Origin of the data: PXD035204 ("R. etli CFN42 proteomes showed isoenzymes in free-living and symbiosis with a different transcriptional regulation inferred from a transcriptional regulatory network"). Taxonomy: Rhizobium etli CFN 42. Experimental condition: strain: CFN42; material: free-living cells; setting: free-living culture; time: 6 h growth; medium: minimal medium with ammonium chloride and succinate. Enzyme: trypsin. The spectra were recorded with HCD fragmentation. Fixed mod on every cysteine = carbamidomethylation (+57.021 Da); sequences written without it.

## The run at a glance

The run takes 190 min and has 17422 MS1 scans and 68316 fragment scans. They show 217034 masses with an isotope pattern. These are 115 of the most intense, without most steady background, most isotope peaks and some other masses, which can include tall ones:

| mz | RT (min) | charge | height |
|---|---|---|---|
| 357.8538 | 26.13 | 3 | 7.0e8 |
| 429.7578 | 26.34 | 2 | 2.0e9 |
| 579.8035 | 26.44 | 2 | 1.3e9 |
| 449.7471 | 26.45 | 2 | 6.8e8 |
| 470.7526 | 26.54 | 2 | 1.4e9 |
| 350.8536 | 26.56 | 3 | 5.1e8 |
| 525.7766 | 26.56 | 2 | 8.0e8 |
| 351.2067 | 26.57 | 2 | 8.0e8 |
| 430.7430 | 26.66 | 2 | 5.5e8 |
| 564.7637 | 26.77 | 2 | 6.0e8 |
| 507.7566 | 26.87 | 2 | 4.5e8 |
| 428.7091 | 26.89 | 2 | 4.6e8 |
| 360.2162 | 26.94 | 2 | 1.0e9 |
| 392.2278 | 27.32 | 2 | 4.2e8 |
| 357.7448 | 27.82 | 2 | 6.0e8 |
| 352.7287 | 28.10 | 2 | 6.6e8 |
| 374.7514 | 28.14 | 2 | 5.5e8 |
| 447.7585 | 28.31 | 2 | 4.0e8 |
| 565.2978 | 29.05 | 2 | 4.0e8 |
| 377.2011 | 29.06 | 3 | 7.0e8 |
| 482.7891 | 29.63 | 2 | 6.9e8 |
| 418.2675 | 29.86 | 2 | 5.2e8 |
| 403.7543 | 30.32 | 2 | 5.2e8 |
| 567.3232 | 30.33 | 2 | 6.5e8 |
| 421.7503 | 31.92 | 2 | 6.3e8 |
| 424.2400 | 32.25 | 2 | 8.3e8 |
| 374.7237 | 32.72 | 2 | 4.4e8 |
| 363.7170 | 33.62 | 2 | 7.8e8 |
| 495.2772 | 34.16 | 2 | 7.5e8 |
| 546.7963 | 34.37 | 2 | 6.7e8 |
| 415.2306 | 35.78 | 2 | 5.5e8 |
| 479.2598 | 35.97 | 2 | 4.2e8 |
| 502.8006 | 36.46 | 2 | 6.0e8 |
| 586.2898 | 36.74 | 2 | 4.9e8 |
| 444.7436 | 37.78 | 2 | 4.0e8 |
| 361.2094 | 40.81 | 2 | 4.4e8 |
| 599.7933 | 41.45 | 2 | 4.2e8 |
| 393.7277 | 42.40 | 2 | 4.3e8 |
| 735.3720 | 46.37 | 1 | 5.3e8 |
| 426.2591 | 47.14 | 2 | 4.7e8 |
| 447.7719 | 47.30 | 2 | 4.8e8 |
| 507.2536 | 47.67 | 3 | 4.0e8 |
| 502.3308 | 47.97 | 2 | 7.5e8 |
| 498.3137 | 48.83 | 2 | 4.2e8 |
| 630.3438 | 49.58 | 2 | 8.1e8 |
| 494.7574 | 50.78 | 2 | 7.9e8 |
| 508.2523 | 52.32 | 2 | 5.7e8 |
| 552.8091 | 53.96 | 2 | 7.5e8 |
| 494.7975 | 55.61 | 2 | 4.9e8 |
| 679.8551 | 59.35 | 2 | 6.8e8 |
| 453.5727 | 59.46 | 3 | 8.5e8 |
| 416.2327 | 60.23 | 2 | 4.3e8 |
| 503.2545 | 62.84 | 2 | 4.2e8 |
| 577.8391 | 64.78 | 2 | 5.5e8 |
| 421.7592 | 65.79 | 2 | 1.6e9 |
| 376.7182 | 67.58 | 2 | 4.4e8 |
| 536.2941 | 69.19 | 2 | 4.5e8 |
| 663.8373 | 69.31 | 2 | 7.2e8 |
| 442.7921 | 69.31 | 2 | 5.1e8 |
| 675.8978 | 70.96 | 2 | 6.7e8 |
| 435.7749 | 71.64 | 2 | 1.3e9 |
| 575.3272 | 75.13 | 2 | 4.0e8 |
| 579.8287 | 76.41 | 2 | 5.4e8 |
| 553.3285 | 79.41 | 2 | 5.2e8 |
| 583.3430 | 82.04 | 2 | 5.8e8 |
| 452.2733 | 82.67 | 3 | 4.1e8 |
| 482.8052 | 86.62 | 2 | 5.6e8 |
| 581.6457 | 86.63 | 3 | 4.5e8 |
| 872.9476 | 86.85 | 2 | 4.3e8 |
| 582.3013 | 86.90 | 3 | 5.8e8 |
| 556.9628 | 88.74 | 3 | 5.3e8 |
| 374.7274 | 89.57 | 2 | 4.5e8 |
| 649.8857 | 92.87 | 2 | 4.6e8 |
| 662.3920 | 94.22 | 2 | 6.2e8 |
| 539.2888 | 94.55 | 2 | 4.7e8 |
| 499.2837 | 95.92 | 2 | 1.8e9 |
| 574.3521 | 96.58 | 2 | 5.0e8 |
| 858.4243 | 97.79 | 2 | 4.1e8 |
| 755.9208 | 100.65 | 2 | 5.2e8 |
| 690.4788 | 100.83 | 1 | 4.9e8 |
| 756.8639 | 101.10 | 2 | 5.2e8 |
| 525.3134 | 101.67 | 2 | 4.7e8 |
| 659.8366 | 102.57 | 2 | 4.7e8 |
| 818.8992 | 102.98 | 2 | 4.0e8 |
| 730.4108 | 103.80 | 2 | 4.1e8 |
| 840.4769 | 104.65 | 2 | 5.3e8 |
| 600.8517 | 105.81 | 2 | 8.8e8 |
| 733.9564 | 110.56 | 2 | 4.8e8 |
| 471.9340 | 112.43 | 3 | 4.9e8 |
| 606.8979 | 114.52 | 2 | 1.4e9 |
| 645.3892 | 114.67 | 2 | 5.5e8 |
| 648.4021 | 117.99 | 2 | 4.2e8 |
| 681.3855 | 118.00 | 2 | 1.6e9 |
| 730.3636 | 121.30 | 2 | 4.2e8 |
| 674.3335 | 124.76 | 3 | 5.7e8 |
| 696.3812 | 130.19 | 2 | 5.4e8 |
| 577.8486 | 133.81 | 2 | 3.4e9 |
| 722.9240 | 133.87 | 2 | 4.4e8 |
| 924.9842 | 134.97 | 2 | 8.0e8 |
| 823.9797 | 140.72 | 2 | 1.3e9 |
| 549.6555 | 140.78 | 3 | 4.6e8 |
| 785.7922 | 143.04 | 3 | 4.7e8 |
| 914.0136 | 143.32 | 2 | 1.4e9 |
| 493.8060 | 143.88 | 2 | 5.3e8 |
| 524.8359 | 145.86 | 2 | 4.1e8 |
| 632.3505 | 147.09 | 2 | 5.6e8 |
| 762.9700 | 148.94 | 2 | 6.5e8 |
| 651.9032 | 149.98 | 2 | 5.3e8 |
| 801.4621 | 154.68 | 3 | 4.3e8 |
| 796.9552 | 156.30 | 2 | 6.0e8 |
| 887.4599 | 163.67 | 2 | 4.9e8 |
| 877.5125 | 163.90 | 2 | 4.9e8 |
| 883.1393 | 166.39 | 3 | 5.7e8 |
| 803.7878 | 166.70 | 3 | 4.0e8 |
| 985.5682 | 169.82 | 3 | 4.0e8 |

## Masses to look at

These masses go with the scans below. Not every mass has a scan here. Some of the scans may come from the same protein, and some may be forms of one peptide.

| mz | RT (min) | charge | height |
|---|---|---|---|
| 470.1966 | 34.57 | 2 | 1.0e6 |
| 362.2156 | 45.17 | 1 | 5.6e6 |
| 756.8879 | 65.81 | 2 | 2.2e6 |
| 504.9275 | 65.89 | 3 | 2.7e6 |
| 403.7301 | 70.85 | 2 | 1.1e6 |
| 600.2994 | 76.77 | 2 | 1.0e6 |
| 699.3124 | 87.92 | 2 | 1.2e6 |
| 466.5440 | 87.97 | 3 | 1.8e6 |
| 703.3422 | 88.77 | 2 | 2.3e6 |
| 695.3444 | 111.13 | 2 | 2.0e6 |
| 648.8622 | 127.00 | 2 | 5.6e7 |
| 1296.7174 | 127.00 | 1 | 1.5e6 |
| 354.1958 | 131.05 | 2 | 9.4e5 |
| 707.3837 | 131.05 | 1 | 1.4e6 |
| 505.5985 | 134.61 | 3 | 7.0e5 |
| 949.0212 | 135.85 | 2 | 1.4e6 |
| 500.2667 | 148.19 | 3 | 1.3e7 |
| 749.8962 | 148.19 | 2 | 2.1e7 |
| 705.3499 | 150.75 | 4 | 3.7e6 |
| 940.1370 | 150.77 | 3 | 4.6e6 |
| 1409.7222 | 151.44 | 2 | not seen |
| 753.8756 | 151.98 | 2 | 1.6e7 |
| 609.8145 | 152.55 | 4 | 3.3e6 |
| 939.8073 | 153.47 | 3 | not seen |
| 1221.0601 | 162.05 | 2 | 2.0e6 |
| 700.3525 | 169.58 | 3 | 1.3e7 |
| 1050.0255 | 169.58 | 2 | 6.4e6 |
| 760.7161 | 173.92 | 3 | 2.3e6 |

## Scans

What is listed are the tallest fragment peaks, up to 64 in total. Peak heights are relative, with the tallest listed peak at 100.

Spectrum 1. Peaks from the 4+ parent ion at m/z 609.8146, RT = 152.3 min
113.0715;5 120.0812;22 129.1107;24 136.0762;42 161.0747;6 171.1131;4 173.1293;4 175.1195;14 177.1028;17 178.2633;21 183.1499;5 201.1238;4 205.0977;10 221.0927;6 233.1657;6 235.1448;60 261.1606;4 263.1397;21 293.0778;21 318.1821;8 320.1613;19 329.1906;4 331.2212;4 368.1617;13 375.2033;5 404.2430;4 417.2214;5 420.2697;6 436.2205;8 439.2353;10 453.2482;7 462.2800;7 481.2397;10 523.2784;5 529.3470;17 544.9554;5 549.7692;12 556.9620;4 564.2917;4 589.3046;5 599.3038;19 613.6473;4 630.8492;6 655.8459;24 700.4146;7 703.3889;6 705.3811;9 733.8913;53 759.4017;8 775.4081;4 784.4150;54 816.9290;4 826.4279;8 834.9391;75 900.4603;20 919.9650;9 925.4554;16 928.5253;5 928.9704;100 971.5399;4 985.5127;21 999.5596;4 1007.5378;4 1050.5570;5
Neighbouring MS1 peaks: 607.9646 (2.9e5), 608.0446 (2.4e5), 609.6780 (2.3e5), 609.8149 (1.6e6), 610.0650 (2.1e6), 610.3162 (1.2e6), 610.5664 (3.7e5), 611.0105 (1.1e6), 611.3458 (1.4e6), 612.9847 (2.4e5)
Best match: VYGFLGMTTGVIVHGLSDEERR 99%
From: Protein translocase subunit SecA (secA, Q2K3R7)
Fragment ions: 928.9704 [y17++] | 834.9391 [y15++] | 235.1448 [a2] | 784.4150 [y14++] | 733.8913 [y13++] | 136.0762 [immonium Y] | 655.8459 [y11++] | 120.0812 [immonium F] | 263.1397 [b2] | 985.5127 [y18++] | 900.4603 [y16++] | 599.3038 [y10++] | 320.1613 [b3] | 177.1028 [internal GF-CO] | 175.1195 [y1] | 368.1617 [internal YGF] | 549.7692 [y9++] | 205.0977 [internal GF] | 481.2397 [y8++] | 919.9650 [y17-H2O++] | 705.3811 [y12++] | 318.1821 [internal GFL] | 826.4279 [y15-NH3++] | 233.1657 [internal FL-CO] | 221.0927 [internal YG] | 523.2784 [y14+++] | 589.3046 [y4] | 375.2033 [internal GFLG] | 173.1293 [internal LS-CO] | 201.1238 [internal LS] | 261.1606 [internal FL] | 556.9620 [y15+++] | 775.4081 [y14-H2O++] | 331.2212 [y2] | 171.1131 [internal LG]

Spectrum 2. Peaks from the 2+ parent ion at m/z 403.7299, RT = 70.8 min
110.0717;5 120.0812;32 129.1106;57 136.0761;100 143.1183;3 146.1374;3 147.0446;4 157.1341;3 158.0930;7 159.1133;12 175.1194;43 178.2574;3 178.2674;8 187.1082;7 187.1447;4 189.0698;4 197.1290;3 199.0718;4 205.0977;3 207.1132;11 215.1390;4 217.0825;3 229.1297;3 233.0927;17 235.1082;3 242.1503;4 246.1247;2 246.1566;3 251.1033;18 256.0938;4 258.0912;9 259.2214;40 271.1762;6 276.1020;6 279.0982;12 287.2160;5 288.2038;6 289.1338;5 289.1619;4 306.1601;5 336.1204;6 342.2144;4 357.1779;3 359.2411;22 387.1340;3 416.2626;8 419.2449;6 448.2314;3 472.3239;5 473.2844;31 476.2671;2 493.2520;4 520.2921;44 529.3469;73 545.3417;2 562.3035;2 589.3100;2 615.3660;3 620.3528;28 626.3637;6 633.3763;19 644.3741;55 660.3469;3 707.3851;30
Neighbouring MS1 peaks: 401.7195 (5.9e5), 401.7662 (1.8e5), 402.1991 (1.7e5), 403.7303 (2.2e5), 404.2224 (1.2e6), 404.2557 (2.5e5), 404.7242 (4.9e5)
Best match: VSFGGIAR 99%
From: Protein translocase subunit SecA (secA, Q2K3R7)
Fragment ions: 175.1194 [y1] | 120.0812 [immonium F] | 473.2844 [y5] | 707.3851 [y7] | 620.3528 [y6] | 359.2411 [y3] | 159.1133 [a2] | 416.2626 [y4] | 187.1082 [b2] | 158.0930 [y1-NH3] | 342.2144 [y3-NH3] | 242.1503 [internal GIA] | 229.1297 [y2-NH3] | 246.1566 [y2]

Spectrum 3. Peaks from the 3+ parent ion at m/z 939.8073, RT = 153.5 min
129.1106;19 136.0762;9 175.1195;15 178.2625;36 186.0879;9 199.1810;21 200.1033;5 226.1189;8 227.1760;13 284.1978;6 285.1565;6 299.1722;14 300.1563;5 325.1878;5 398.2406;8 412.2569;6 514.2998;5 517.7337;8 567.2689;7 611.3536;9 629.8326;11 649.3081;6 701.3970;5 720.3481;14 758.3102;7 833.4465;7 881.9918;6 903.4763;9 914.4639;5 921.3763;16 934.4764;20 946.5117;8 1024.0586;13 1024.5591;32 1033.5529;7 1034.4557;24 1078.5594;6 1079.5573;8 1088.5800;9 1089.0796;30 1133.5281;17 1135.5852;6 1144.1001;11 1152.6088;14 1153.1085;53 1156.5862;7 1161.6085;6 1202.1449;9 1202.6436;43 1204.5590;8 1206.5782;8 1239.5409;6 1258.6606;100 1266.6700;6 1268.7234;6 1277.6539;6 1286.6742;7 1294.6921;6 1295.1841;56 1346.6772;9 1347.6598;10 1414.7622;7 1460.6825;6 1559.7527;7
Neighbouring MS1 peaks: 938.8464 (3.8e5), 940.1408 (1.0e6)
Best match: YHEQEAYIVAQAGVPGAVTIATNMAGR 99%
From: Protein translocase subunit SecA (secA, Q2K3R7)
Fragment ions: 1258.6606 [y13] | 1034.4557 [b8] | 934.4764 [y9] | 1133.5281 [b9] | 921.3763 [b7] | 175.1195 [y1] | 299.1722 [internal VAQ] | 720.3481 [y7] | 629.8326 [y13++] | 136.0762 [immonium Y] | 517.7337 [b8++] | 1204.5590 [b10] | 226.1189 [internal PGA] | 758.3102 [b6] | 1033.5529 [y10] | 567.2689 [b9++] | 1414.7622 [y15] | 1559.7527 [b14] | 284.1978 [internal IVA] | 1135.5852 [b22++] | 412.2569 [internal IVAQ] | 1161.6085 [y12] | 649.3081 [y6] | 1460.6825 [b13] | 325.1878 [internal AGVP]

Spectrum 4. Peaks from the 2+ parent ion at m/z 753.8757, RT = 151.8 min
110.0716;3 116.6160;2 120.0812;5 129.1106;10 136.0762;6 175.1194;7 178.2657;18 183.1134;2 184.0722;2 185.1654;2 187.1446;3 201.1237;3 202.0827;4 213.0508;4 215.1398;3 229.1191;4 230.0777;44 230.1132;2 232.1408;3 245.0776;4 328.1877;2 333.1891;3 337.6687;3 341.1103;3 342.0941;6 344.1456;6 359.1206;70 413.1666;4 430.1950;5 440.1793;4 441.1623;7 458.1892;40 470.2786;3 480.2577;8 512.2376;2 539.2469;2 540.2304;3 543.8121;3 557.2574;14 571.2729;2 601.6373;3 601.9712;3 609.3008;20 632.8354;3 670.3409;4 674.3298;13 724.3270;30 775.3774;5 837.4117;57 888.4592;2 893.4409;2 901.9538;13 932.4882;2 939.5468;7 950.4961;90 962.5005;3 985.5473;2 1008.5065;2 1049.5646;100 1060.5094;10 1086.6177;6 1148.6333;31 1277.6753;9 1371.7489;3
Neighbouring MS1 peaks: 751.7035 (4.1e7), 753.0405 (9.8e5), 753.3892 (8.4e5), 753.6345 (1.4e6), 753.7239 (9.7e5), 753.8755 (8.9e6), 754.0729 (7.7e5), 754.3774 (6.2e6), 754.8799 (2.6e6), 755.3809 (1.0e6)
Best match: NDEVVIIDEFTGR 99%
From: Protein translocase subunit SecA (secA, Q2K3R7)
Fragment ions: 1049.5646 [y9] | 950.4961 [y8] | 359.1206 [b3] | 837.4117 [y7] | 230.0777 [b2] | 458.1892 [b4] | 1148.6333 [y10] | 724.3270 [y6] | 609.3008 [y5] | 557.2574 [b5] | 1277.6753 [y11] | 480.2577 [y4] | 441.1623 [b4-NH3] | 175.1194 [y1] | 344.1456 [internal DEV] | 342.0941 [b3-NH3] | 120.0812 [immonium F] | 430.1950 [a4] | 245.0776 [internal DE] | 213.0508 [b2-NH3] | 229.1191 [internal EV] | 202.0827 [a2] | 440.1793 [b4-H2O] | 670.3409 [b6] | 341.1103 [b3-H2O] | 232.1408 [y2] | 201.1237 [internal EV-CO] | 540.2304 [b5-NH3] | 333.1891 [y3] | 932.4882 [y8-H2O] | 539.2469 [b5-H2O] | 328.1877 [internal EVV]

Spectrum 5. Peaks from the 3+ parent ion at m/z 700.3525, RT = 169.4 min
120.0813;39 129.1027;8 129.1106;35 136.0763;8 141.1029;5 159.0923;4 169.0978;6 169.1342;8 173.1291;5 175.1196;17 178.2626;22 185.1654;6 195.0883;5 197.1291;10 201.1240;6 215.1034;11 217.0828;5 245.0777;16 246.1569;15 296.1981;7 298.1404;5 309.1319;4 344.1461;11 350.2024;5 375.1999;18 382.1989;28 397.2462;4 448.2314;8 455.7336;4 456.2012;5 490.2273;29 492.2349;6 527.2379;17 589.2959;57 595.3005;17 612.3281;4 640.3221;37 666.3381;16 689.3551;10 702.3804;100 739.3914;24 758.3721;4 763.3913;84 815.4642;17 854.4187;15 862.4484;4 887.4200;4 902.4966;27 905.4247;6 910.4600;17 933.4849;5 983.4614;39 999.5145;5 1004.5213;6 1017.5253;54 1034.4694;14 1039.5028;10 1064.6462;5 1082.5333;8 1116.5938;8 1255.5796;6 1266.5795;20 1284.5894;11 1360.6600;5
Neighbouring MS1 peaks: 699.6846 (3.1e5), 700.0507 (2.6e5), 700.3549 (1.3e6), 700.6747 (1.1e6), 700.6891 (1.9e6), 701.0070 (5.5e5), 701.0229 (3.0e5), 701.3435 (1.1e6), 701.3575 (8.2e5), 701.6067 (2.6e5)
Best match: GHNFAIVDEVDSILVDEAR 99%
From: Protein translocase subunit SecA (secA, Q2K3R7)
Fragment ions: 702.3804 [y6] | 589.2959 [y5] | 1017.5253 [y9] | 120.0813 [immonium F] | 983.4614 [b9] | 640.3221 [b6] | 490.2273 [y4] | 902.4966 [y8] | 739.3914 [b7] | 1266.5795 [b12-H2O] | 375.1999 [y3] | 175.1196 [y1] | 527.2379 [b5] | 815.4642 [y7] | 245.0777 [internal DE] | 854.4187 [b8] | 246.1569 [y2] | 344.1461 [internal VDE] | 215.1034 [internal VD] | 1284.5894 [b12] | 1082.5333 [b10] | 1116.5938 [y10] | 492.2349 [b9++] | 201.1240 [internal SI] | 217.0828 [internal DE-CO] | 456.2012 [b4] | 173.1291 [internal SI-CO] | 999.5145 [y9-H2O] | 1360.6600 [y12] | 195.0883 [b2] | 612.3281 [a6] | 309.1319 [b3]
Probable second peptide in the scan: GVPVVTYESEEFPAFWSR [z=3] - 448.2314 [y3] | 595.3005 [y4] | 666.3381 [y5] | 763.3913 [y6] | 910.4600 [y7] | 1039.5028 [y8] | 1255.5796 [y10]

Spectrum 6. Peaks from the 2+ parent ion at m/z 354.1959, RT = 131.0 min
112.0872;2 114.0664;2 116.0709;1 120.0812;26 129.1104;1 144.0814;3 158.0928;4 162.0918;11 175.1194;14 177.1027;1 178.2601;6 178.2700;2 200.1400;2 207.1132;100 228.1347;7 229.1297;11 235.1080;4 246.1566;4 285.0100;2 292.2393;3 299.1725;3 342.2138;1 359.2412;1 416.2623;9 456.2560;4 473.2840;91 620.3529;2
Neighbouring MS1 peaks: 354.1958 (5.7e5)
Relative to scan 2, the neutral mass is about 99.07 Da lighter. Recurring here: scan 2's y1, y2, y3, y4, y5 and y6.
Best match: SFGGIAR 99%
From: Protein translocase subunit SecA (secA, Q2K3R7)
Fragment ions: 207.1132 [a2] | 473.2840 [y5] | 120.0812 [immonium F] | 175.1194 [y1] | 229.1297 [y2-NH3] | 416.2623 [y4] | 228.1347 [internal GGI] | 456.2560 [y5-NH3] | 246.1566 [y2] | 158.0928 [y1-NH3] | 235.1080 [b2] | 299.1725 [internal GGIA] | 620.3529 [y6] | 112.0872 [immonium R-NH3] | 342.2138 [y3-NH3] | 359.2412 [y3]

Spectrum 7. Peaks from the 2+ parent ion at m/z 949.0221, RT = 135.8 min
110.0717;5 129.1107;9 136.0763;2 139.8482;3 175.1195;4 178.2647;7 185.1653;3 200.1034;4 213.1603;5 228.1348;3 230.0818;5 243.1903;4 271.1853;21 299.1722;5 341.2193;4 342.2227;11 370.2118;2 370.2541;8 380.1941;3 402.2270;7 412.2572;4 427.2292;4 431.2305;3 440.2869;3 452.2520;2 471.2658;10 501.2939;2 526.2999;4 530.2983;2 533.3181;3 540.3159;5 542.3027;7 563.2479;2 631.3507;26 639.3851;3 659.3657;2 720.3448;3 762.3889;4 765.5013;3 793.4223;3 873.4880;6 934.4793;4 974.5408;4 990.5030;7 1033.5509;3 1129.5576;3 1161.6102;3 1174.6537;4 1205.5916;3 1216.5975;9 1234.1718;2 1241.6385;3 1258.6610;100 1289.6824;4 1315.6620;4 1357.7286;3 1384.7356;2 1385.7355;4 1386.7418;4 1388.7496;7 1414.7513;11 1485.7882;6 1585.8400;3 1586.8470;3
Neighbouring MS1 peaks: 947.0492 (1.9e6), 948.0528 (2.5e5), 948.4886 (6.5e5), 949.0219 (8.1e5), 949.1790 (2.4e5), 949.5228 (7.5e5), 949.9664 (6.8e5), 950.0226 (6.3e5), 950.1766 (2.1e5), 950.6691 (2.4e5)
Against scan 3, this peptide measures about 920.37 Da lighter. The peaks in common include scan 3's y1, y7, y9, y10, y12, y13 and y15. Shifted by that mass: scan 3's b9 to 213.1603 (b2 here), b13 to 540.3159 (b6 here), b14 to 639.3851 (b7 here).
Best match: IVAQAGVPGAVTIATNMAGR 98%
From: Protein translocase subunit SecA (secA, Q2K3R7)
Fragment ions: 1258.6610 [y13] | 1414.7513 [y15] | 1485.7882 [y16] | 540.3159 [b6] | 299.1722 [internal VAQ] | 213.1603 [b2] | 175.1195 [y1] | 934.4793 [y9] | 412.2572 [b4] | 185.1653 [a2] | 1357.7286 [y14] | 639.3851 [b7] | 1033.5509 [y10] | 1241.6385 [y13-NH3] | 720.3448 [y7] | 228.1348 [internal AGV] | 1161.6102 [y12] | 370.2118 [internal VAQA]

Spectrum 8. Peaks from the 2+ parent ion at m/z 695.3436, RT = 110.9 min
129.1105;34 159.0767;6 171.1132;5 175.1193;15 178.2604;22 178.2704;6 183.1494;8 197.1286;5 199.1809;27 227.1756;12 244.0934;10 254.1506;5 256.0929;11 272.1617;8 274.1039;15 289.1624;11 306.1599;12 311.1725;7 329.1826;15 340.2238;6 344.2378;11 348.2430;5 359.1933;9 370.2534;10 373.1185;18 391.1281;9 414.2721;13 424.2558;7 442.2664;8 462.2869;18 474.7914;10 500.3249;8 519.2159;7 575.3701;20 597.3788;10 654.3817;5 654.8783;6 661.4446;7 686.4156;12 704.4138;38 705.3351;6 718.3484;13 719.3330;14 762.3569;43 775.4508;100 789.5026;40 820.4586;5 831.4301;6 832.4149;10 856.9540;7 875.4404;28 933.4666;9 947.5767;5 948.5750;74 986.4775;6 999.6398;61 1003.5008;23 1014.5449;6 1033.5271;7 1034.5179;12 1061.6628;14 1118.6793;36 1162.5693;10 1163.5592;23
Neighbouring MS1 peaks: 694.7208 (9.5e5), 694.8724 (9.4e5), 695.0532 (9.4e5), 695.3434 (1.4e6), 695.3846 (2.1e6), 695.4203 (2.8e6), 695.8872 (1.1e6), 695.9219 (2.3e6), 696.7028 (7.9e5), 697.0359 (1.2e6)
Best match: GTDIQLGGNLDMR 99%
From: Protein translocase subunit SecA (secA, Q2K3R7)
Fragment ions: 762.3569 [y7] | 875.4404 [y8] | 1003.5008 [y9] | 175.1193 [y1] | 274.1039 [b3] | 306.1599 [y2] | 256.0929 [b3-H2O] | 986.4775 [y9-NH3] | 705.3351 [y6] | 159.0767 [b2]

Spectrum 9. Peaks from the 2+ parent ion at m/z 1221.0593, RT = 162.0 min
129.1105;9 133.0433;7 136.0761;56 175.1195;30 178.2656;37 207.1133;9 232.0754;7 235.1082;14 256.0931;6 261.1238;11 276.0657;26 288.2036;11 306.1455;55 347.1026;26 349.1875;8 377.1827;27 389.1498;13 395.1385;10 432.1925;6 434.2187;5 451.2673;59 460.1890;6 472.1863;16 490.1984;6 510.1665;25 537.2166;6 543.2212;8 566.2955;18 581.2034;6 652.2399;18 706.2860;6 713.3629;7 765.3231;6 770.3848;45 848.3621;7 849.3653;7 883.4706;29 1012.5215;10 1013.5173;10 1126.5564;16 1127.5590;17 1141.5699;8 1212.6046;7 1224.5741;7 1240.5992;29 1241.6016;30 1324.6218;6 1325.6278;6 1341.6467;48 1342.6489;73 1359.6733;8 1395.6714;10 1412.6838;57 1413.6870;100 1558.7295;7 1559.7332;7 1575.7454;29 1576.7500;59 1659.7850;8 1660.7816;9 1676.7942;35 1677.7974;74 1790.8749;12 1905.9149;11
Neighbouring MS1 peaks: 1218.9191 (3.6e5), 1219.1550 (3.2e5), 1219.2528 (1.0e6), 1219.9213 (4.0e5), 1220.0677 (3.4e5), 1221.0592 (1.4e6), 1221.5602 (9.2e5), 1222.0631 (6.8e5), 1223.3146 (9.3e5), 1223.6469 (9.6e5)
Best match: AAYACDITYATNNELGFDYLR 99%
From: Protein translocase subunit SecA (secA, Q2K3R7)
Fragment ions: 1342.6489 [y11 isotope] | 451.2673 [y3] | 1412.6838 [y12] | 136.0761 [immonium Y] | 306.1455 [b3] | 1341.6467 [y11] | 770.3848 [y6] | 1676.7942 [y14] | 1241.6016 [y10 isotope] | 175.1195 [y1] | 1240.5992 [y10] | 883.4706 [y7] | 1575.7454 [y13] | 377.1827 [b4] | 347.1026 [internal ACD] | 276.0657 [internal CD] | 510.1665 [internal YACD] | 566.2955 [y4] | 652.2399 [b6] | 1127.5590 [y9 isotope] | 1126.5564 [y9] | 235.1082 [internal AY] | 389.1498 [internal CDI] | 288.2036 [y2] | 395.1385 [internal YAC] | 1013.5173 [y8 isotope] | 1012.5215 [y8] | 207.1133 [internal AY-CO] | 349.1875 [a4] | 713.3629 [y5] | 1559.7332 [y13-NH3 isotope] | 849.3653 [b8-H2O isotope] | 232.0754 [internal AC] | 848.3621 [b8-H2O] | 133.0433 [immonium C(cam)] | 1558.7295 [y13-NH3] | 765.3231 [b7] | 537.2166 [b5] | 490.1984 [internal CDIT] | 1325.6278 [y11-NH3 isotope] | 460.1890 [internal ACDI] | 1324.6218 [y11-NH3]

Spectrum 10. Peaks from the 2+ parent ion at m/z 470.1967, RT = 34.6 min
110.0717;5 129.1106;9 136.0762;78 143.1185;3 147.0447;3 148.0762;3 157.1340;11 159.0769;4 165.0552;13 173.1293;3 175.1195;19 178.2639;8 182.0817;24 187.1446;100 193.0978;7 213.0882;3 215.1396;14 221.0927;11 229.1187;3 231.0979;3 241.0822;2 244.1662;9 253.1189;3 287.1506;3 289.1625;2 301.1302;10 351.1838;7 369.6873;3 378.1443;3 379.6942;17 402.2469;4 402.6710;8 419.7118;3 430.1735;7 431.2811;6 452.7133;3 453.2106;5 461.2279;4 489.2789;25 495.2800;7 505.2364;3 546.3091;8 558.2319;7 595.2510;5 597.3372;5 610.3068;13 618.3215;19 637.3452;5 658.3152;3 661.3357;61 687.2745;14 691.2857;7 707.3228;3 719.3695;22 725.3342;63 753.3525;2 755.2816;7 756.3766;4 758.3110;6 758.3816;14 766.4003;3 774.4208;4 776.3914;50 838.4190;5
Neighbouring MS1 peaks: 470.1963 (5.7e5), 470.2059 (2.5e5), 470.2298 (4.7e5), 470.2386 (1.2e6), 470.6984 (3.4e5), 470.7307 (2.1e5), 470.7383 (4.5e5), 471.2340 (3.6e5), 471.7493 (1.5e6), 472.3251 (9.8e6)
Best match: YHEQEAY 65%
From: Protein translocase subunit SecA (secA, Q2K3R7), if the peptide is right
Fragment ions: 136.0762 [immonium Y] | 182.0817 [y1] | 687.2745 [b5] | 301.1302 [b2] | 430.1735 [b3] | 558.2319 [b4] | 758.3110 [b6] | 110.0717 [immonium H] | 253.1189 [y2]

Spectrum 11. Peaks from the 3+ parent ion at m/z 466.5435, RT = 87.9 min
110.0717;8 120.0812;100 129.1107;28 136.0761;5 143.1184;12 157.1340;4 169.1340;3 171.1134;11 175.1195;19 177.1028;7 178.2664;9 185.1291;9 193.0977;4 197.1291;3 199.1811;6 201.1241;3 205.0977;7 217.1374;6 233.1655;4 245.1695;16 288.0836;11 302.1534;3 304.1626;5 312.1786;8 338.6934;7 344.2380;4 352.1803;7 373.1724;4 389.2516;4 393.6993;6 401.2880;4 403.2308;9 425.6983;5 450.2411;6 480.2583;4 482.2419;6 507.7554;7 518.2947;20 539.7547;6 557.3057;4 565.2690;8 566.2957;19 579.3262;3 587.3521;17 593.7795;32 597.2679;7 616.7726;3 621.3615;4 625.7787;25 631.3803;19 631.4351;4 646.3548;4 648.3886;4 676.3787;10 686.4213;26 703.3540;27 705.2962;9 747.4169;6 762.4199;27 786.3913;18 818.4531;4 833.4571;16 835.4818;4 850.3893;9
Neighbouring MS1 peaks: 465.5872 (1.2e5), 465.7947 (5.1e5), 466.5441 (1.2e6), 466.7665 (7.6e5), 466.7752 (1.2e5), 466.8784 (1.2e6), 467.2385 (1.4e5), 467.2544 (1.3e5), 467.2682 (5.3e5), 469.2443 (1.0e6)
Best match: FGDDIM[+15.9949]HYVER 99%
From: Protein translocase subunit SecA (secA, Q2K3R7)
Fragment ions: 120.0812 [immonium F] | 593.7795 [y10-CH4SO++] | 703.3540 [y5] | 625.7787 [y10++] | 566.2957 [y4] | 175.1195 [y1] | 786.3913 [y6-CH4SO] | 288.0836 [internal GDD] | 850.3893 [y6] | 403.2308 [y3] | 110.0717 [immonium H] | 565.2690 [y9-CH4SO++] | 352.1803 [y5++] | 597.2679 [y9++] | 205.0977 [b2] | 177.1028 [a2] | 507.7554 [y8-CH4SO++] | 393.6993 [y6-CH4SO++] | 539.7547 [y8++] | 482.2419 [y7++] | 450.2411 [y7-CH4SO++] | 136.0761 [immonium Y] | 425.6983 [y6++] | 304.1626 [y2] | 616.7726 [y10-H2O++]
Probable second peptide in the scan: VAMIEITR [z=2] - 171.1134 [b2] | 302.1534 [b3] | 389.2516 [y3] | 518.2947 [y4] | 631.3803 [y5] | 762.4199 [y6] | 833.4571 [y7]

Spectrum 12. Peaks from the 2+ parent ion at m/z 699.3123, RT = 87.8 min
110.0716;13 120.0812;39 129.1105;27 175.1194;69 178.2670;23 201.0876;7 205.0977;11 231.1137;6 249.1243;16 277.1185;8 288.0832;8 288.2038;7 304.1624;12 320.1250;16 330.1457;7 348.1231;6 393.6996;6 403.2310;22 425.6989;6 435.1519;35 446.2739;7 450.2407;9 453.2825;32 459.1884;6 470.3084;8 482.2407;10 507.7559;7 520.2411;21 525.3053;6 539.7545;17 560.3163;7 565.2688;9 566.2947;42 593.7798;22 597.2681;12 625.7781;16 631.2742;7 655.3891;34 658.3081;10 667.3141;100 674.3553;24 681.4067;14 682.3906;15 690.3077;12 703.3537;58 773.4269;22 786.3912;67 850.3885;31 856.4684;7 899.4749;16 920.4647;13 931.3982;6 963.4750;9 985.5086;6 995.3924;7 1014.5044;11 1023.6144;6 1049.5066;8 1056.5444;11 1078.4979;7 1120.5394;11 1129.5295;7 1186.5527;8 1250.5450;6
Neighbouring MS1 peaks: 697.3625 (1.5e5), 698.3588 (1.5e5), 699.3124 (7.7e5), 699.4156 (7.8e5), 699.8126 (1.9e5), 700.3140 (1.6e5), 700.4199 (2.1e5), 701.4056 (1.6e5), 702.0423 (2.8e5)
Same neutral mass as scan 11, in a different charge state and at about the same time. Recurring here: that scan's y4, y5, y6, y6++, y7++, y8++, y9++ and y10++.
Best match: FGDDIM[+15.9949]HYVER 99%
From: Protein translocase subunit SecA (secA, Q2K3R7)
Fragment ions: 667.3141 [precursor-CH4SO++] | 175.1194 [y1] | 786.3912 [y6-CH4SO] | 703.3537 [y5] | 566.2947 [y4] | 120.0812 [immonium F] | 435.1519 [b4] | 850.3885 [y6] | 593.7798 [y10-CH4SO++] | 403.2310 [y3] | 539.7545 [y8++] | 625.7781 [y10++] | 320.1250 [b3] | 899.4749 [y7-CH4SO] | 110.0716 [immonium H] | 597.2681 [y9++] | 304.1624 [y2] | 690.3077 [precursor-H2O++] | 1014.5044 [y8-CH4SO] | 205.0977 [b2] | 482.2407 [y7++] | 450.2407 [y7-CH4SO++] | 565.2688 [y9-CH4SO++] | 963.4750 [y7] | 288.0832 [internal GDD] | 1186.5527 [y10-CH4SO] | 507.7559 [y8-CH4SO++] | 995.3924 [b8] | 1129.5295 [y9-CH4SO] | 631.2742 [b6-CH4SO] | 1078.4979 [y8] | 931.3982 [b8-CH4SO] | 393.6996 [y6-CH4SO++] | 1250.5450 [y10] | 425.6989 [y6++]

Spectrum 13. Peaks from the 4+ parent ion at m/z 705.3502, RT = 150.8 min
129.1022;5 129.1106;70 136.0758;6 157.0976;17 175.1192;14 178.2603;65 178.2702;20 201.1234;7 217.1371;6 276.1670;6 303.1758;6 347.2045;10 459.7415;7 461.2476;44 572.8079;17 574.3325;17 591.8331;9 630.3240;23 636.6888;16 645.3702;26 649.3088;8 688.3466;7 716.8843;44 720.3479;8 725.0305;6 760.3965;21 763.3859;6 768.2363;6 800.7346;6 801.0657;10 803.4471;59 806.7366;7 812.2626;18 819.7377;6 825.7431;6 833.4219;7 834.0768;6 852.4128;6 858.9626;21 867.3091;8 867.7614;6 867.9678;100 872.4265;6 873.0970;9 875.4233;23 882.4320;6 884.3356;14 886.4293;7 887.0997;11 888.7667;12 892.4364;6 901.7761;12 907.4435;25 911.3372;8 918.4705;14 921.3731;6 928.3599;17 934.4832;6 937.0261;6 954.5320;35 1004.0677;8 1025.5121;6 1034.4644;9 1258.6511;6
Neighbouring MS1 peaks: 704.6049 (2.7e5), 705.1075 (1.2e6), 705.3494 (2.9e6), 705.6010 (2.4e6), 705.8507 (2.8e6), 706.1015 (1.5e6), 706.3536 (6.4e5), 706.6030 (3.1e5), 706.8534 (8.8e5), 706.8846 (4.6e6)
Relative to scan 3, the neutral mass is about 0.97 Da heavier. The peaks in common include scan 3's b7, b8, y1, y6, y7, y9 and y13.
Best match: YHEQEAYIVAQ[+0.9840]AGVPGAVTIATNMAGR 80% or YHEQEAYIVAQAGVPGAVTIATNMAGR via the M+1 peak 5%
From: Protein translocase subunit SecA (secA, Q2K3R7)
Fragment ions for the leading candidate: 630.3240 [y25++++] | 175.1192 [y1] | 1034.4644 [b8] | 720.3479 [y7] | 649.3088 [y6] | 833.4219 [y8] | 303.1758 [y3] | 921.3731 [b7] | 934.4832 [y9] | 1258.6511 [y13] | 136.0758 [immonium Y]

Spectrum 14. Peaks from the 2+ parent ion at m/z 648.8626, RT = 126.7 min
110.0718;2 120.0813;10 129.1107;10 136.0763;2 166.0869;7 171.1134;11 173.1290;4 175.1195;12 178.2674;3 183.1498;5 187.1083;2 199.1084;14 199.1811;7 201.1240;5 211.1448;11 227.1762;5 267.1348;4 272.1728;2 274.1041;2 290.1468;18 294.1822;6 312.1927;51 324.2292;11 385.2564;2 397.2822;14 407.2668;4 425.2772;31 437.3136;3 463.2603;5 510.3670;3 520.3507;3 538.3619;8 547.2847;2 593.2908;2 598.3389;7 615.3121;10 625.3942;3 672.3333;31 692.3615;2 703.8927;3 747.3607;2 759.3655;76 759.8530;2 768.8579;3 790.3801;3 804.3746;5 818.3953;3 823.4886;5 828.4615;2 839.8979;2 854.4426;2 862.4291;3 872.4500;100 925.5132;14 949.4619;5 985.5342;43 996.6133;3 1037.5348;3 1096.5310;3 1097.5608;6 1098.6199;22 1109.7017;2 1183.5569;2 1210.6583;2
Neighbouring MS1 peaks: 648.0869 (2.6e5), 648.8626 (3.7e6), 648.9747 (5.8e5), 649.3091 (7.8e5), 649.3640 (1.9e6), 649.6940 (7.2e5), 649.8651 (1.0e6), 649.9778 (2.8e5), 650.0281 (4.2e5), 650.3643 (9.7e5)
Best match: TPLIISGPLDDR 99%
From: Protein translocase subunit SecA (secA, Q2K3R7)
Fragment ions: 872.4500 [y8] | 759.3655 [y7] | 312.1927 [b3] | 985.5342 [y9] | 425.2772 [b4] | 672.3333 [y6] | 1098.6199 [y10] | 290.1468 [y2] | 397.2822 [a4] | 199.1084 [b2] | 175.1195 [y1] | 324.2292 [internal PLI] | 211.1448 [internal PL] | 171.1134 [a2] | 615.3121 [y5] | 538.3619 [b5] | 199.1811 [internal LI-CO] | 598.3389 [y11++] | 294.1822 [b3-H2O] | 183.1498 [internal PL-CO] | 201.1240 [internal IS] | 227.1762 [internal LI] | 407.2668 [b4-H2O] | 173.1290 [internal IS-CO] | 437.3136 [internal PLII] | 510.3670 [a5] | 520.3507 [b5-H2O] | 625.3942 [b6] | 854.4426 [y8-H2O]

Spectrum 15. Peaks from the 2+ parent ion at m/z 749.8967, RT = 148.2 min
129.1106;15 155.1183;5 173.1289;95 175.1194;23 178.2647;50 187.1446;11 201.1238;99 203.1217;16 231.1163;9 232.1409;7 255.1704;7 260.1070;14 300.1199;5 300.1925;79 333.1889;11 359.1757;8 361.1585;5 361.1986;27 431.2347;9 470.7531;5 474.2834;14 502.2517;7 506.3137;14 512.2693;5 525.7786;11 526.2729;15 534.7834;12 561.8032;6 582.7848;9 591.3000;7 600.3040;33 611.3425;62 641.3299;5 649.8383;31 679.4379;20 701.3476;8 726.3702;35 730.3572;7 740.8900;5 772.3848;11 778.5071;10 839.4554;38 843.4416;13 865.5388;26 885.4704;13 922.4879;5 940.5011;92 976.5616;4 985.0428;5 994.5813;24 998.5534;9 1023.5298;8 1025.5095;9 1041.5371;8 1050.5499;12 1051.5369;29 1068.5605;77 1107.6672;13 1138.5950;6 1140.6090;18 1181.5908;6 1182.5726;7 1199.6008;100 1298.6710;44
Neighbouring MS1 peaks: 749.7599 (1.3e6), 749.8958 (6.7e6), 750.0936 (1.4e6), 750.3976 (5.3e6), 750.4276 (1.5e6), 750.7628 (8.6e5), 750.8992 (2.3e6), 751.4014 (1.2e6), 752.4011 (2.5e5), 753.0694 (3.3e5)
Best match: SIVMQTLDHLWR 99%
From: Protein translocase subunit SecA (secA, Q2K3R7)
Fragment ions: 1199.6008 [y9] | 201.1238 [b2] | 173.1289 [a2] | 940.5011 [y7] | 300.1925 [b3] | 1068.5605 [y8] | 611.3425 [y4] | 1298.6710 [y10] | 839.4554 [y6] | 726.3702 [y5] | 600.3040 [y9++] | 649.8383 [y10++] | 1051.5369 [y8-NH3] | 361.1986 [y2] | 175.1194 [y1] | 203.1217 [internal VM-CO] | 526.2729 [y8-NH3++] | 474.2834 [y3] | 260.1070 [internal MQ] | 534.7834 [y8++] | 1050.5499 [y8-H2O] | 525.7786 [y8-H2O++] | 431.2347 [b4] | 231.1163 [internal VM] | 1025.5095 [b9] | 359.1757 [internal VMQ] | 1182.5726 [y9-NH3] | 591.3000 [y9-H2O++] | 1138.5950 [b10] | 1181.5908 [y9-H2O] | 641.3299 [y10-NH3++] | 470.7531 [y7++] | 740.8900 [precursor-H2O++] | 922.4879 [y7-H2O]

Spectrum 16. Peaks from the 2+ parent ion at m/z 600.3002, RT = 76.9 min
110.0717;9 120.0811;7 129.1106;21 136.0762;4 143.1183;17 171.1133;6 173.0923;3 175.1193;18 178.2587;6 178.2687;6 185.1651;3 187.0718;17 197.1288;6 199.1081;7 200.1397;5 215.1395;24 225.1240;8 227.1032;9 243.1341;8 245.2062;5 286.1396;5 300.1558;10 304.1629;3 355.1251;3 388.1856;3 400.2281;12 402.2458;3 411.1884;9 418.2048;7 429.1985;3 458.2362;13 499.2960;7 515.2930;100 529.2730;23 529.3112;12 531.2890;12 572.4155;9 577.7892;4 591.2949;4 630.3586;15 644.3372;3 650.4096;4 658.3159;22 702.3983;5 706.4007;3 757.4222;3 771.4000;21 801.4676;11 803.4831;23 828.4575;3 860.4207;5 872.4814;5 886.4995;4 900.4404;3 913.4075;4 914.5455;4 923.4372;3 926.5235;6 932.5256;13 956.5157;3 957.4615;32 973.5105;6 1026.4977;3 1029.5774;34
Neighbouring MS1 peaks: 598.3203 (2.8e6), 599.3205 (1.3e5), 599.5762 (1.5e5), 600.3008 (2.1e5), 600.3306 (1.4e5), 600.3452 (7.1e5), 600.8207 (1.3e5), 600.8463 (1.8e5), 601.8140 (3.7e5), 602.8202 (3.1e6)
Best match: ELGELEAGPER 50% or ELGEIEAGPER 50%
From: Protein translocase subunit SecA (secA, Q2K3R7)
Fragment ions for the leading candidate: 957.4615 [y9] | 215.1395 [a2] | 529.2730 [y5] | 658.3159 [y6] | 771.4000 [y7] | 175.1193 [y1] | 458.2362 [y4] | 300.1558 [b3] | 411.1884 [b4-H2O] | 243.1341 [b2] | 225.1240 [b2-H2O] | 591.2949 [precursor-H2O++] | 900.4404 [y8] | 304.1629 [y2] | 429.1985 [b4]

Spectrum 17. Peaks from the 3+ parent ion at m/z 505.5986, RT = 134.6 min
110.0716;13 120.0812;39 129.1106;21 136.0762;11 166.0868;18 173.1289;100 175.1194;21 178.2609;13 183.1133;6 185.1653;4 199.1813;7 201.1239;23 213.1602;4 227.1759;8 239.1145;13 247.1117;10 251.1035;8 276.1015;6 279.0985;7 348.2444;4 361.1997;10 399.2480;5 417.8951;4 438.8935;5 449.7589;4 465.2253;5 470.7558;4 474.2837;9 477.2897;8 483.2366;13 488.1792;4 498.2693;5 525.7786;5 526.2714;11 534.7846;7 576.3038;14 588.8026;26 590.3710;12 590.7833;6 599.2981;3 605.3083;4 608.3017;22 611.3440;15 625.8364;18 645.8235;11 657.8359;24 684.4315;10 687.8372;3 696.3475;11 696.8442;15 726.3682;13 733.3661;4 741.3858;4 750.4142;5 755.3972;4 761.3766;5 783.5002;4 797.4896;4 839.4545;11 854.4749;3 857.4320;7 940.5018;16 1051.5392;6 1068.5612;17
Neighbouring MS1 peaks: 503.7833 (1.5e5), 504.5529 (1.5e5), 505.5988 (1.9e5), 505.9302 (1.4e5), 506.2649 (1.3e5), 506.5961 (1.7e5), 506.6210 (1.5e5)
Against scan 15, the neutral mass is about 16.00 Da heavier. Shared peaks include scan 15's y3, y4, y5, y6, y7, y7++, y8 and y8++. Shifted by that mass, divided by the ion's charge: scan 15's y9++ to 608.3017, y10++ to 657.8359.
Best match: SIVM[+15.9949]QTLDHLWR 99%
From: Protein translocase subunit SecA (secA, Q2K3R7)
Fragment ions: 173.1289 [a2] | 657.8359 [y10++] | 201.1239 [b2] | 608.3017 [y9++] | 175.1194 [y1] | 625.8364 [y10-CH4SO++] | 1068.5612 [y8] | 940.5018 [y7] | 611.3440 [y4] | 576.3038 [y9-CH4SO++] | 726.3682 [y5] | 110.0716 [immonium H] | 839.4545 [y6] | 526.2714 [y8-NH3++] | 247.1117 [internal VM[+15.9949]] | 361.1997 [y2] | 474.2837 [y3] | 534.7846 [y8++] | 183.1133 [b2-H2O] | 276.1015 [internal M[+15.9949]Q] | 1051.5392 [y8-NH3] | 438.8935 [y10+++] | 525.7786 [y8-H2O++] | 185.1653 [internal IV-CO] | 470.7558 [y7++] | 213.1602 [internal IV] | 599.2981 [y9-H2O++]

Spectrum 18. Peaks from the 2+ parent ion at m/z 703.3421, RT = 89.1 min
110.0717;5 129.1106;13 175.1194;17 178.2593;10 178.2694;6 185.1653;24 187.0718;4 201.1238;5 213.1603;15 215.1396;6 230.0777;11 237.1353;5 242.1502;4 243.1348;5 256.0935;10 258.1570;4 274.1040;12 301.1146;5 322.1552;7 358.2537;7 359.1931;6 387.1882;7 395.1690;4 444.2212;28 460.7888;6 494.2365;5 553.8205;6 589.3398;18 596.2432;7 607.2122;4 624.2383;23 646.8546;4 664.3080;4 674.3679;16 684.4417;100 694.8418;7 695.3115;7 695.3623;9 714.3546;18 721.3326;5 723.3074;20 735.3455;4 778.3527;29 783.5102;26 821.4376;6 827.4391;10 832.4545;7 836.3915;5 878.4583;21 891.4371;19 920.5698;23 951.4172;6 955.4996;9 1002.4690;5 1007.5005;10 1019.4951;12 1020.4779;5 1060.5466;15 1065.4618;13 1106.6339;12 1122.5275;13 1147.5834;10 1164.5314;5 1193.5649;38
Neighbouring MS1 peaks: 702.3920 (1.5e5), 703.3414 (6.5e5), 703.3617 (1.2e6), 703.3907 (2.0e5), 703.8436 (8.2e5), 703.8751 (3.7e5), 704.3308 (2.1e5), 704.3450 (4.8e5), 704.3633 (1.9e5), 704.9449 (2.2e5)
Against scan 8, this peptide measures about 16.00 Da heavier. The peaks in common include scan 8's b3 and y1. Shifted by that mass: that scan's y2 to 322.1552, y6 to 721.3326, y7 to 778.3527, y8 to 891.4371, y9 to 1019.4951.
Best match: GTDIQLGGNLDM[+15.9949]R 99%
From: Protein translocase subunit SecA (secA, Q2K3R7)
Fragment ions: 778.3527 [y7] | 891.4371 [y8] | 714.3546 [y7-CH4SO] | 175.1194 [y1] | 274.1040 [b3] | 1019.4951 [y9] | 827.4391 [y8-CH4SO] | 256.0935 [b3-H2O] | 955.4996 [y9-CH4SO] | 322.1552 [y2] | 387.1882 [b4] | 359.1931 [a4] | 721.3326 [y6] | 1002.4690 [y9-NH3] | 664.3080 [y5] | 258.1570 [y2-CH4SO]

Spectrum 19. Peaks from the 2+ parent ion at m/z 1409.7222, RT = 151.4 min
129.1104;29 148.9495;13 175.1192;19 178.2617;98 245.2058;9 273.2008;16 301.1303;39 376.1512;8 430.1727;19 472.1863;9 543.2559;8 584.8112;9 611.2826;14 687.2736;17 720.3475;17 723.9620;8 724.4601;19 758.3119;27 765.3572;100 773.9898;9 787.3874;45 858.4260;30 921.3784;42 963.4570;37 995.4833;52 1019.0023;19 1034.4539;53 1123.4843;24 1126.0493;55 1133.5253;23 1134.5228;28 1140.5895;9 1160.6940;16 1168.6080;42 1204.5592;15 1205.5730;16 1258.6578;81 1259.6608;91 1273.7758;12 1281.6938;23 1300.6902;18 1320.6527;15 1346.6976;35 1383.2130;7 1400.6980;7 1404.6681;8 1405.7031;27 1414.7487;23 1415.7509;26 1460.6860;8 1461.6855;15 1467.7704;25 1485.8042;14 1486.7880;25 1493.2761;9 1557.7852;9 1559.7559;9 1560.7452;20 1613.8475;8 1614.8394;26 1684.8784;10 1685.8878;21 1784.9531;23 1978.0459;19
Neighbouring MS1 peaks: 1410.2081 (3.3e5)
Best match: YHEQEAYIVAQAGVPGAVTIATNMAGR via the M+1 peak 80% or YHEQEAYIVAQ[+0.9840]AGVPGAVTIATNMAGR 5%
From: Protein translocase subunit SecA (secA, Q2K3R7)
Fragment ions for the leading candidate: 1259.6608 [y13 isotope] | 1258.6578 [y13] | 1034.4539 [b8] | 921.3784 [b7] | 301.1303 [b2] | 1134.5228 [b9 isotope] | 758.3119 [b6] | 1415.7509 [y15 isotope] | 1614.8394 [y17 isotope] | 1467.7704 [y16-H2O] | 1414.7487 [y15] | 1133.5253 [b9] | 1685.8878 [y18 isotope] | 175.1192 [y1] | 430.1727 [b3] | 687.2736 [b5] | 720.3475 [y7] | 1205.5730 [b10 isotope] | 1461.6855 [b13 isotope] | 1204.5592 [b10] | 1684.8784 [y18] | 1559.7559 [b14] | 1613.8475 [y17] | 1460.6860 [b13] | 1400.6980 [precursor-NH3++]

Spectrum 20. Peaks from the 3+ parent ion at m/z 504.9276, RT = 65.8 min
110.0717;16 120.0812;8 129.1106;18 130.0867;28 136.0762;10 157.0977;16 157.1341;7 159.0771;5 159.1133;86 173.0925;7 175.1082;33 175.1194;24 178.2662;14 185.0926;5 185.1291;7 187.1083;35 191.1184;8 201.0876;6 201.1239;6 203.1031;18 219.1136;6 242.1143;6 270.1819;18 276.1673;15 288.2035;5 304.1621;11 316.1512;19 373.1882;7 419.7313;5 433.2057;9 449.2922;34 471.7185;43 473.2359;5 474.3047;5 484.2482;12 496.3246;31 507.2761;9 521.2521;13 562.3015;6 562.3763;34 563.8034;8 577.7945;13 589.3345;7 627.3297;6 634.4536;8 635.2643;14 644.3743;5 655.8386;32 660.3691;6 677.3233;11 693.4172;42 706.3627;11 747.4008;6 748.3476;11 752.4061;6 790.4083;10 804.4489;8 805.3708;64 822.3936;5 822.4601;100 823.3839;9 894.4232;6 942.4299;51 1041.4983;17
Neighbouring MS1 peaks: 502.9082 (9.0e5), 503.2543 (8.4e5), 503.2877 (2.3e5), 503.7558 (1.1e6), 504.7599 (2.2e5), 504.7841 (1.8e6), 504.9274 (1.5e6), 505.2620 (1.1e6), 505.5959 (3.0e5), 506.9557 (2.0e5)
Best match: TTGVIVHGLSDEER 99%
From: Protein translocase subunit SecA (secA, Q2K3R7)
Fragment ions: 805.3708 [y7] | 942.4299 [y8] | 471.7185 [y8++] | 175.1082 [a2] | 655.8386 [y12++] | 175.1194 [y1] | 316.1512 [internal LSD] | 203.1031 [b2] | 270.1819 [internal GVI] | 1041.4983 [y9] | 110.0717 [immonium H] | 635.2643 [y5] | 577.7945 [y10++] | 521.2521 [y9++] | 748.3476 [y6] | 706.3627 [y13++] | 304.1621 [y2] | 433.2057 [y3] | 242.1143 [b3-H2O] | 627.3297 [y11++] | 185.0926 [b2-H2O]

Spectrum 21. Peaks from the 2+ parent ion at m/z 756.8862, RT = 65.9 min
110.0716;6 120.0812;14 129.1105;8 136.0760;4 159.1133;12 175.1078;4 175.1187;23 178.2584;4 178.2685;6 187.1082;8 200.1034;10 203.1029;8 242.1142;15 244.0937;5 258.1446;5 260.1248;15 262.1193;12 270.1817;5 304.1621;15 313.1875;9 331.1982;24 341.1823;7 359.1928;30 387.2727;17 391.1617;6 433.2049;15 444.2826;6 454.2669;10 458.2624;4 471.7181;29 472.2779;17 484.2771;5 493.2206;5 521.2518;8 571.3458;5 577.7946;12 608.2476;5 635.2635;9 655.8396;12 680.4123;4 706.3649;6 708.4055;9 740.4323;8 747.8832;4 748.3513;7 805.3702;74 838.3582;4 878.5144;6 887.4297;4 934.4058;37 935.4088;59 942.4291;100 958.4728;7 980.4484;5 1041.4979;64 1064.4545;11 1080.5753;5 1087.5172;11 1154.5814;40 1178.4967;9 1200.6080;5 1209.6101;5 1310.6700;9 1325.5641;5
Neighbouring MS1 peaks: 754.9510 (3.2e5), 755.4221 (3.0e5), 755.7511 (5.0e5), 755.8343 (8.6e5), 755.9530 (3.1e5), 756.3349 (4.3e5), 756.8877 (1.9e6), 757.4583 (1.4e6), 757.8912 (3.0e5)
Same neutral mass as scan 20, at another charge and at about the same time. The peaks in common include scan 20's y7, y8, y8++, y9, y9++, y10++, y12++ and y13++.
Best match: TTGVIVHGLSDEER 99%
From: Protein translocase subunit SecA (secA, Q2K3R7)
Fragment ions: 942.4291 [y8] | 805.3702 [y7] | 1041.4979 [y9] | 1154.5814 [y10] | 359.1928 [b4] | 471.7181 [y8++] | 331.1982 [a4] | 175.1187 [y1] | 472.2779 [b5] | 242.1142 [b3-H2O] | 433.2049 [y3] | 304.1621 [y2] | 260.1248 [b3] | 655.8396 [y12++] | 577.7946 [y10++] | 454.2669 [b5-H2O] | 1310.6700 [y12] | 708.4055 [b7] | 635.2635 [y5] | 521.2518 [y9++] | 203.1029 [b2] | 748.3513 [y6] | 341.1823 [b4-H2O] | 444.2826 [a5] | 110.0716 [immonium H] | 706.3649 [y13++] | 878.5144 [b9] | 270.1817 [internal GVI] | 1080.5753 [b11] | 258.1446 [internal TGV] | 1209.6101 [b12] | 571.3458 [b6] | 747.8832 [precursor-H2O++] | 680.4123 [a7] | 175.1078 [a2]

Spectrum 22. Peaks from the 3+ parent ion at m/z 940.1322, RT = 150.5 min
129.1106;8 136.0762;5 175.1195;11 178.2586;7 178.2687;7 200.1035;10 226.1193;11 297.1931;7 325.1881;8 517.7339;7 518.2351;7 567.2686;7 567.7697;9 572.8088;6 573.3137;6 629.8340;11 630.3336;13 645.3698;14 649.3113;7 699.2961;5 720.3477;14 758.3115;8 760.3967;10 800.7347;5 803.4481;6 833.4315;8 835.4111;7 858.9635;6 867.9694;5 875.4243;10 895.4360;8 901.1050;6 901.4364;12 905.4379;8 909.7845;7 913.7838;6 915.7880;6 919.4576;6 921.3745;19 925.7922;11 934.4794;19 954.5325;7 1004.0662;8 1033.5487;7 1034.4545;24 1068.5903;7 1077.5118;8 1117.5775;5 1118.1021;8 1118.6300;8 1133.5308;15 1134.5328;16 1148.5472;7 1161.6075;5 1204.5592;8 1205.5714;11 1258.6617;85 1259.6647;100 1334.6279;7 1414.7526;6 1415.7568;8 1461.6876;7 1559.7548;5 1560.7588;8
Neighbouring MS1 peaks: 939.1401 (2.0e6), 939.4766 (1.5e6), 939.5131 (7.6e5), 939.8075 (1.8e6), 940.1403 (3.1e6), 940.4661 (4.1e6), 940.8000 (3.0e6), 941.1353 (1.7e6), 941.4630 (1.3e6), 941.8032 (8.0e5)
Relative to scan 3, the neutral mass is about 0.97 Da heavier. Recurring here: scan 3's y6, y7, y9, y10, y12, y13, y13++ and y15.
Best match: YHEQEAYIVAQ[+0.9840]AGVPGAVTIATNMAGR 90% or YHEQEAYIVAQAGVPGAVTIATNMAGR via the M+1 peak 5%
From: Protein translocase subunit SecA (secA, Q2K3R7)
Fragment ions for the leading candidate: 1259.6647 [y13 isotope] | 1258.6617 [y13] | 1034.4545 [b8] | 934.4794 [y9] | 921.3745 [b7] | 1134.5328 [b9 isotope] | 1133.5308 [b9] | 720.3477 [y7] | 630.3336 [y13++ isotope] | 226.1193 [internal PGA] | 1205.5714 [b10 isotope] | 629.8340 [y13++] | 175.1195 [y1] | 567.7697 [b9++ isotope] | 325.1881 [internal AGVP] | 1204.5592 [b10] | 758.3115 [b6] | 1415.7568 [y15 isotope] | 833.4315 [y8] | 1033.5487 [y10] | 567.2686 [b9++] | 518.2351 [b8++ isotope] | 649.3113 [y6] | 517.7339 [b8++] | 1414.7526 [y15] | 136.0762 [immonium Y] | 1161.6075 [y12]

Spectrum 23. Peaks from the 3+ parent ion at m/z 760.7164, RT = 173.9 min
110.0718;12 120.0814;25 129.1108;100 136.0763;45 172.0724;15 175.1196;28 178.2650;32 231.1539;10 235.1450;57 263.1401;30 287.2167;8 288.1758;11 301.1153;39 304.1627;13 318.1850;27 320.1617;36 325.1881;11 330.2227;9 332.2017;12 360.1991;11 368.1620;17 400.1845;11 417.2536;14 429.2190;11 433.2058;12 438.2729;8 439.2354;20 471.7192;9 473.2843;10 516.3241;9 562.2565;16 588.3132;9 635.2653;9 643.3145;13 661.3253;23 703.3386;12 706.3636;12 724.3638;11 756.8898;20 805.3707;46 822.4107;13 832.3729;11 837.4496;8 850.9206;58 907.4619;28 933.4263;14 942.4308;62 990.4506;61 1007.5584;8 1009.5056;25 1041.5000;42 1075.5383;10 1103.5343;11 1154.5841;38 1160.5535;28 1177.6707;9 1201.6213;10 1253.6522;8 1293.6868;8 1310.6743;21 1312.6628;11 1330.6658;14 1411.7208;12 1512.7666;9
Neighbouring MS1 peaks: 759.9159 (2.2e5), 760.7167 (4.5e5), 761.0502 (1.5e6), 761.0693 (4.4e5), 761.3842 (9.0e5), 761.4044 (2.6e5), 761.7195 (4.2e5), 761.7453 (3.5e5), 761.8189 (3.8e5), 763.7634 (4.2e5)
Against scan 1, this peptide measures about 156.10 Da lighter. The peaks in common include scan 1's b2, b3 and y1. Moved by the same mass, divided by the ion's charge: that scan's y4 to 433.2058 (y3 here), y9++ to 471.7192 (y8++ here), y14++ to 706.3636 (y13++ here), y15++ to 756.8898 (y14++ here), y16++ to 822.4107 (y15++ here).
Best match: VYGFLGMTTGVIVHGLSDEER 99%
From: Protein translocase subunit SecA (secA, Q2K3R7)
Fragment ions: 942.4308 [y8] | 850.9206 [y16++] | 235.1450 [a2] | 805.3707 [y7] | 136.0763 [immonium Y] | 1041.5000 [y9] | 1154.5841 [y10] | 320.1617 [b3] | 263.1401 [b2] | 907.4619 [y17++] | 175.1196 [y1] | 318.1850 [internal GFL] | 1009.5056 [y19++] | 120.0814 [immonium F] | 1310.6743 [y12] | 756.8898 [y14++] | 368.1620 [internal YGF] | 304.1627 [y2] | 822.4107 [y15++] | 110.0718 [immonium H] | 1411.7208 [y13] | 706.3636 [y13++] | 433.2058 [y3] | 471.7192 [y8++] | 635.2653 [y5] | 1512.7666 [y14] | 1253.6522 [y11]

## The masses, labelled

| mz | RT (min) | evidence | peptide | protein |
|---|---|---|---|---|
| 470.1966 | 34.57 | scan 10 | YHEQEAY (uncertain) | secA, if the peptide is right |
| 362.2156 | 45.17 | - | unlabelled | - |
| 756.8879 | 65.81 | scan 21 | TTGVIVHGLSDEER | secA |
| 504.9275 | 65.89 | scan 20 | TTGVIVHGLSDEER | secA |
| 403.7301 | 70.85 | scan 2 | VSFGGIAR | secA |
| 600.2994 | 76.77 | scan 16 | ELGELEAGPER (I or L uncertain) | secA |
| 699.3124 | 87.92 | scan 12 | FGDDIM[+15.9949]HYVER | secA |
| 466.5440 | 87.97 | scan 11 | FGDDIM[+15.9949]HYVER | secA |
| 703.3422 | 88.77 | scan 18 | GTDIQLGGNLDM[+15.9949]R | secA |
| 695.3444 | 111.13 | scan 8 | GTDIQLGGNLDMR | secA |
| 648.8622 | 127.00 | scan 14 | TPLIISGPLDDR | secA |
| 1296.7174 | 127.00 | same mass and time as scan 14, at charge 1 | TPLIISGPLDDR | secA |
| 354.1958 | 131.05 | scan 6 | SFGGIAR | secA |
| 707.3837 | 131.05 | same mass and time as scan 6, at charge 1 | SFGGIAR | secA |
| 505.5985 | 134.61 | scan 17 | SIVM[+15.9949]QTLDHLWR | secA |
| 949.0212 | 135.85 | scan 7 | IVAQAGVPGAVTIATNMAGR | secA |
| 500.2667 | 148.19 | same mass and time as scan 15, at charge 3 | SIVMQTLDHLWR | secA |
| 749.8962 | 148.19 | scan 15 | SIVMQTLDHLWR | secA |
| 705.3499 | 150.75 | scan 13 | YHEQEAYIVAQ[+0.9840]AGVPGAVTIATNMAGR (uncertain) | secA |
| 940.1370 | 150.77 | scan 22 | YHEQEAYIVAQ[+0.9840]AGVPGAVTIATNMAGR | secA |
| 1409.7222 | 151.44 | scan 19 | YHEQEAYIVAQAGVPGAVTIATNMAGR via the M+1 peak (uncertain) | secA |
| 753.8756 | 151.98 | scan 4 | NDEVVIIDEFTGR | secA |
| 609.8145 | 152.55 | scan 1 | VYGFLGMTTGVIVHGLSDEERR | secA |
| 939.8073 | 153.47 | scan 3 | YHEQEAYIVAQAGVPGAVTIATNMAGR | secA |
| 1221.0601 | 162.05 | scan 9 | AAYACDITYATNNELGFDYLR | secA |
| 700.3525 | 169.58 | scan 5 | GHNFAIVDEVDSILVDEAR | secA |
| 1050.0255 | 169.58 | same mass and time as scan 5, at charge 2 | GHNFAIVDEVDSILVDEAR | secA |
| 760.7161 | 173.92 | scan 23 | VYGFLGMTTGVIVHGLSDEER | secA |

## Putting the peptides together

- Scans 1, 2, 3, 4, 5, 6, 7, 8, 9, 11, 12, 13, 14, 15, 16, 17, 18, 19, 20, 21, 22 and 23: 15 peptides of Protein translocase subunit SecA (secA, Q2K3R7). These scans cover residues 2-9, 148-190, 204-234, 319-331, 473-512, 516-526 and 749-771 of its 904 residues. Scan 10 may belong here too.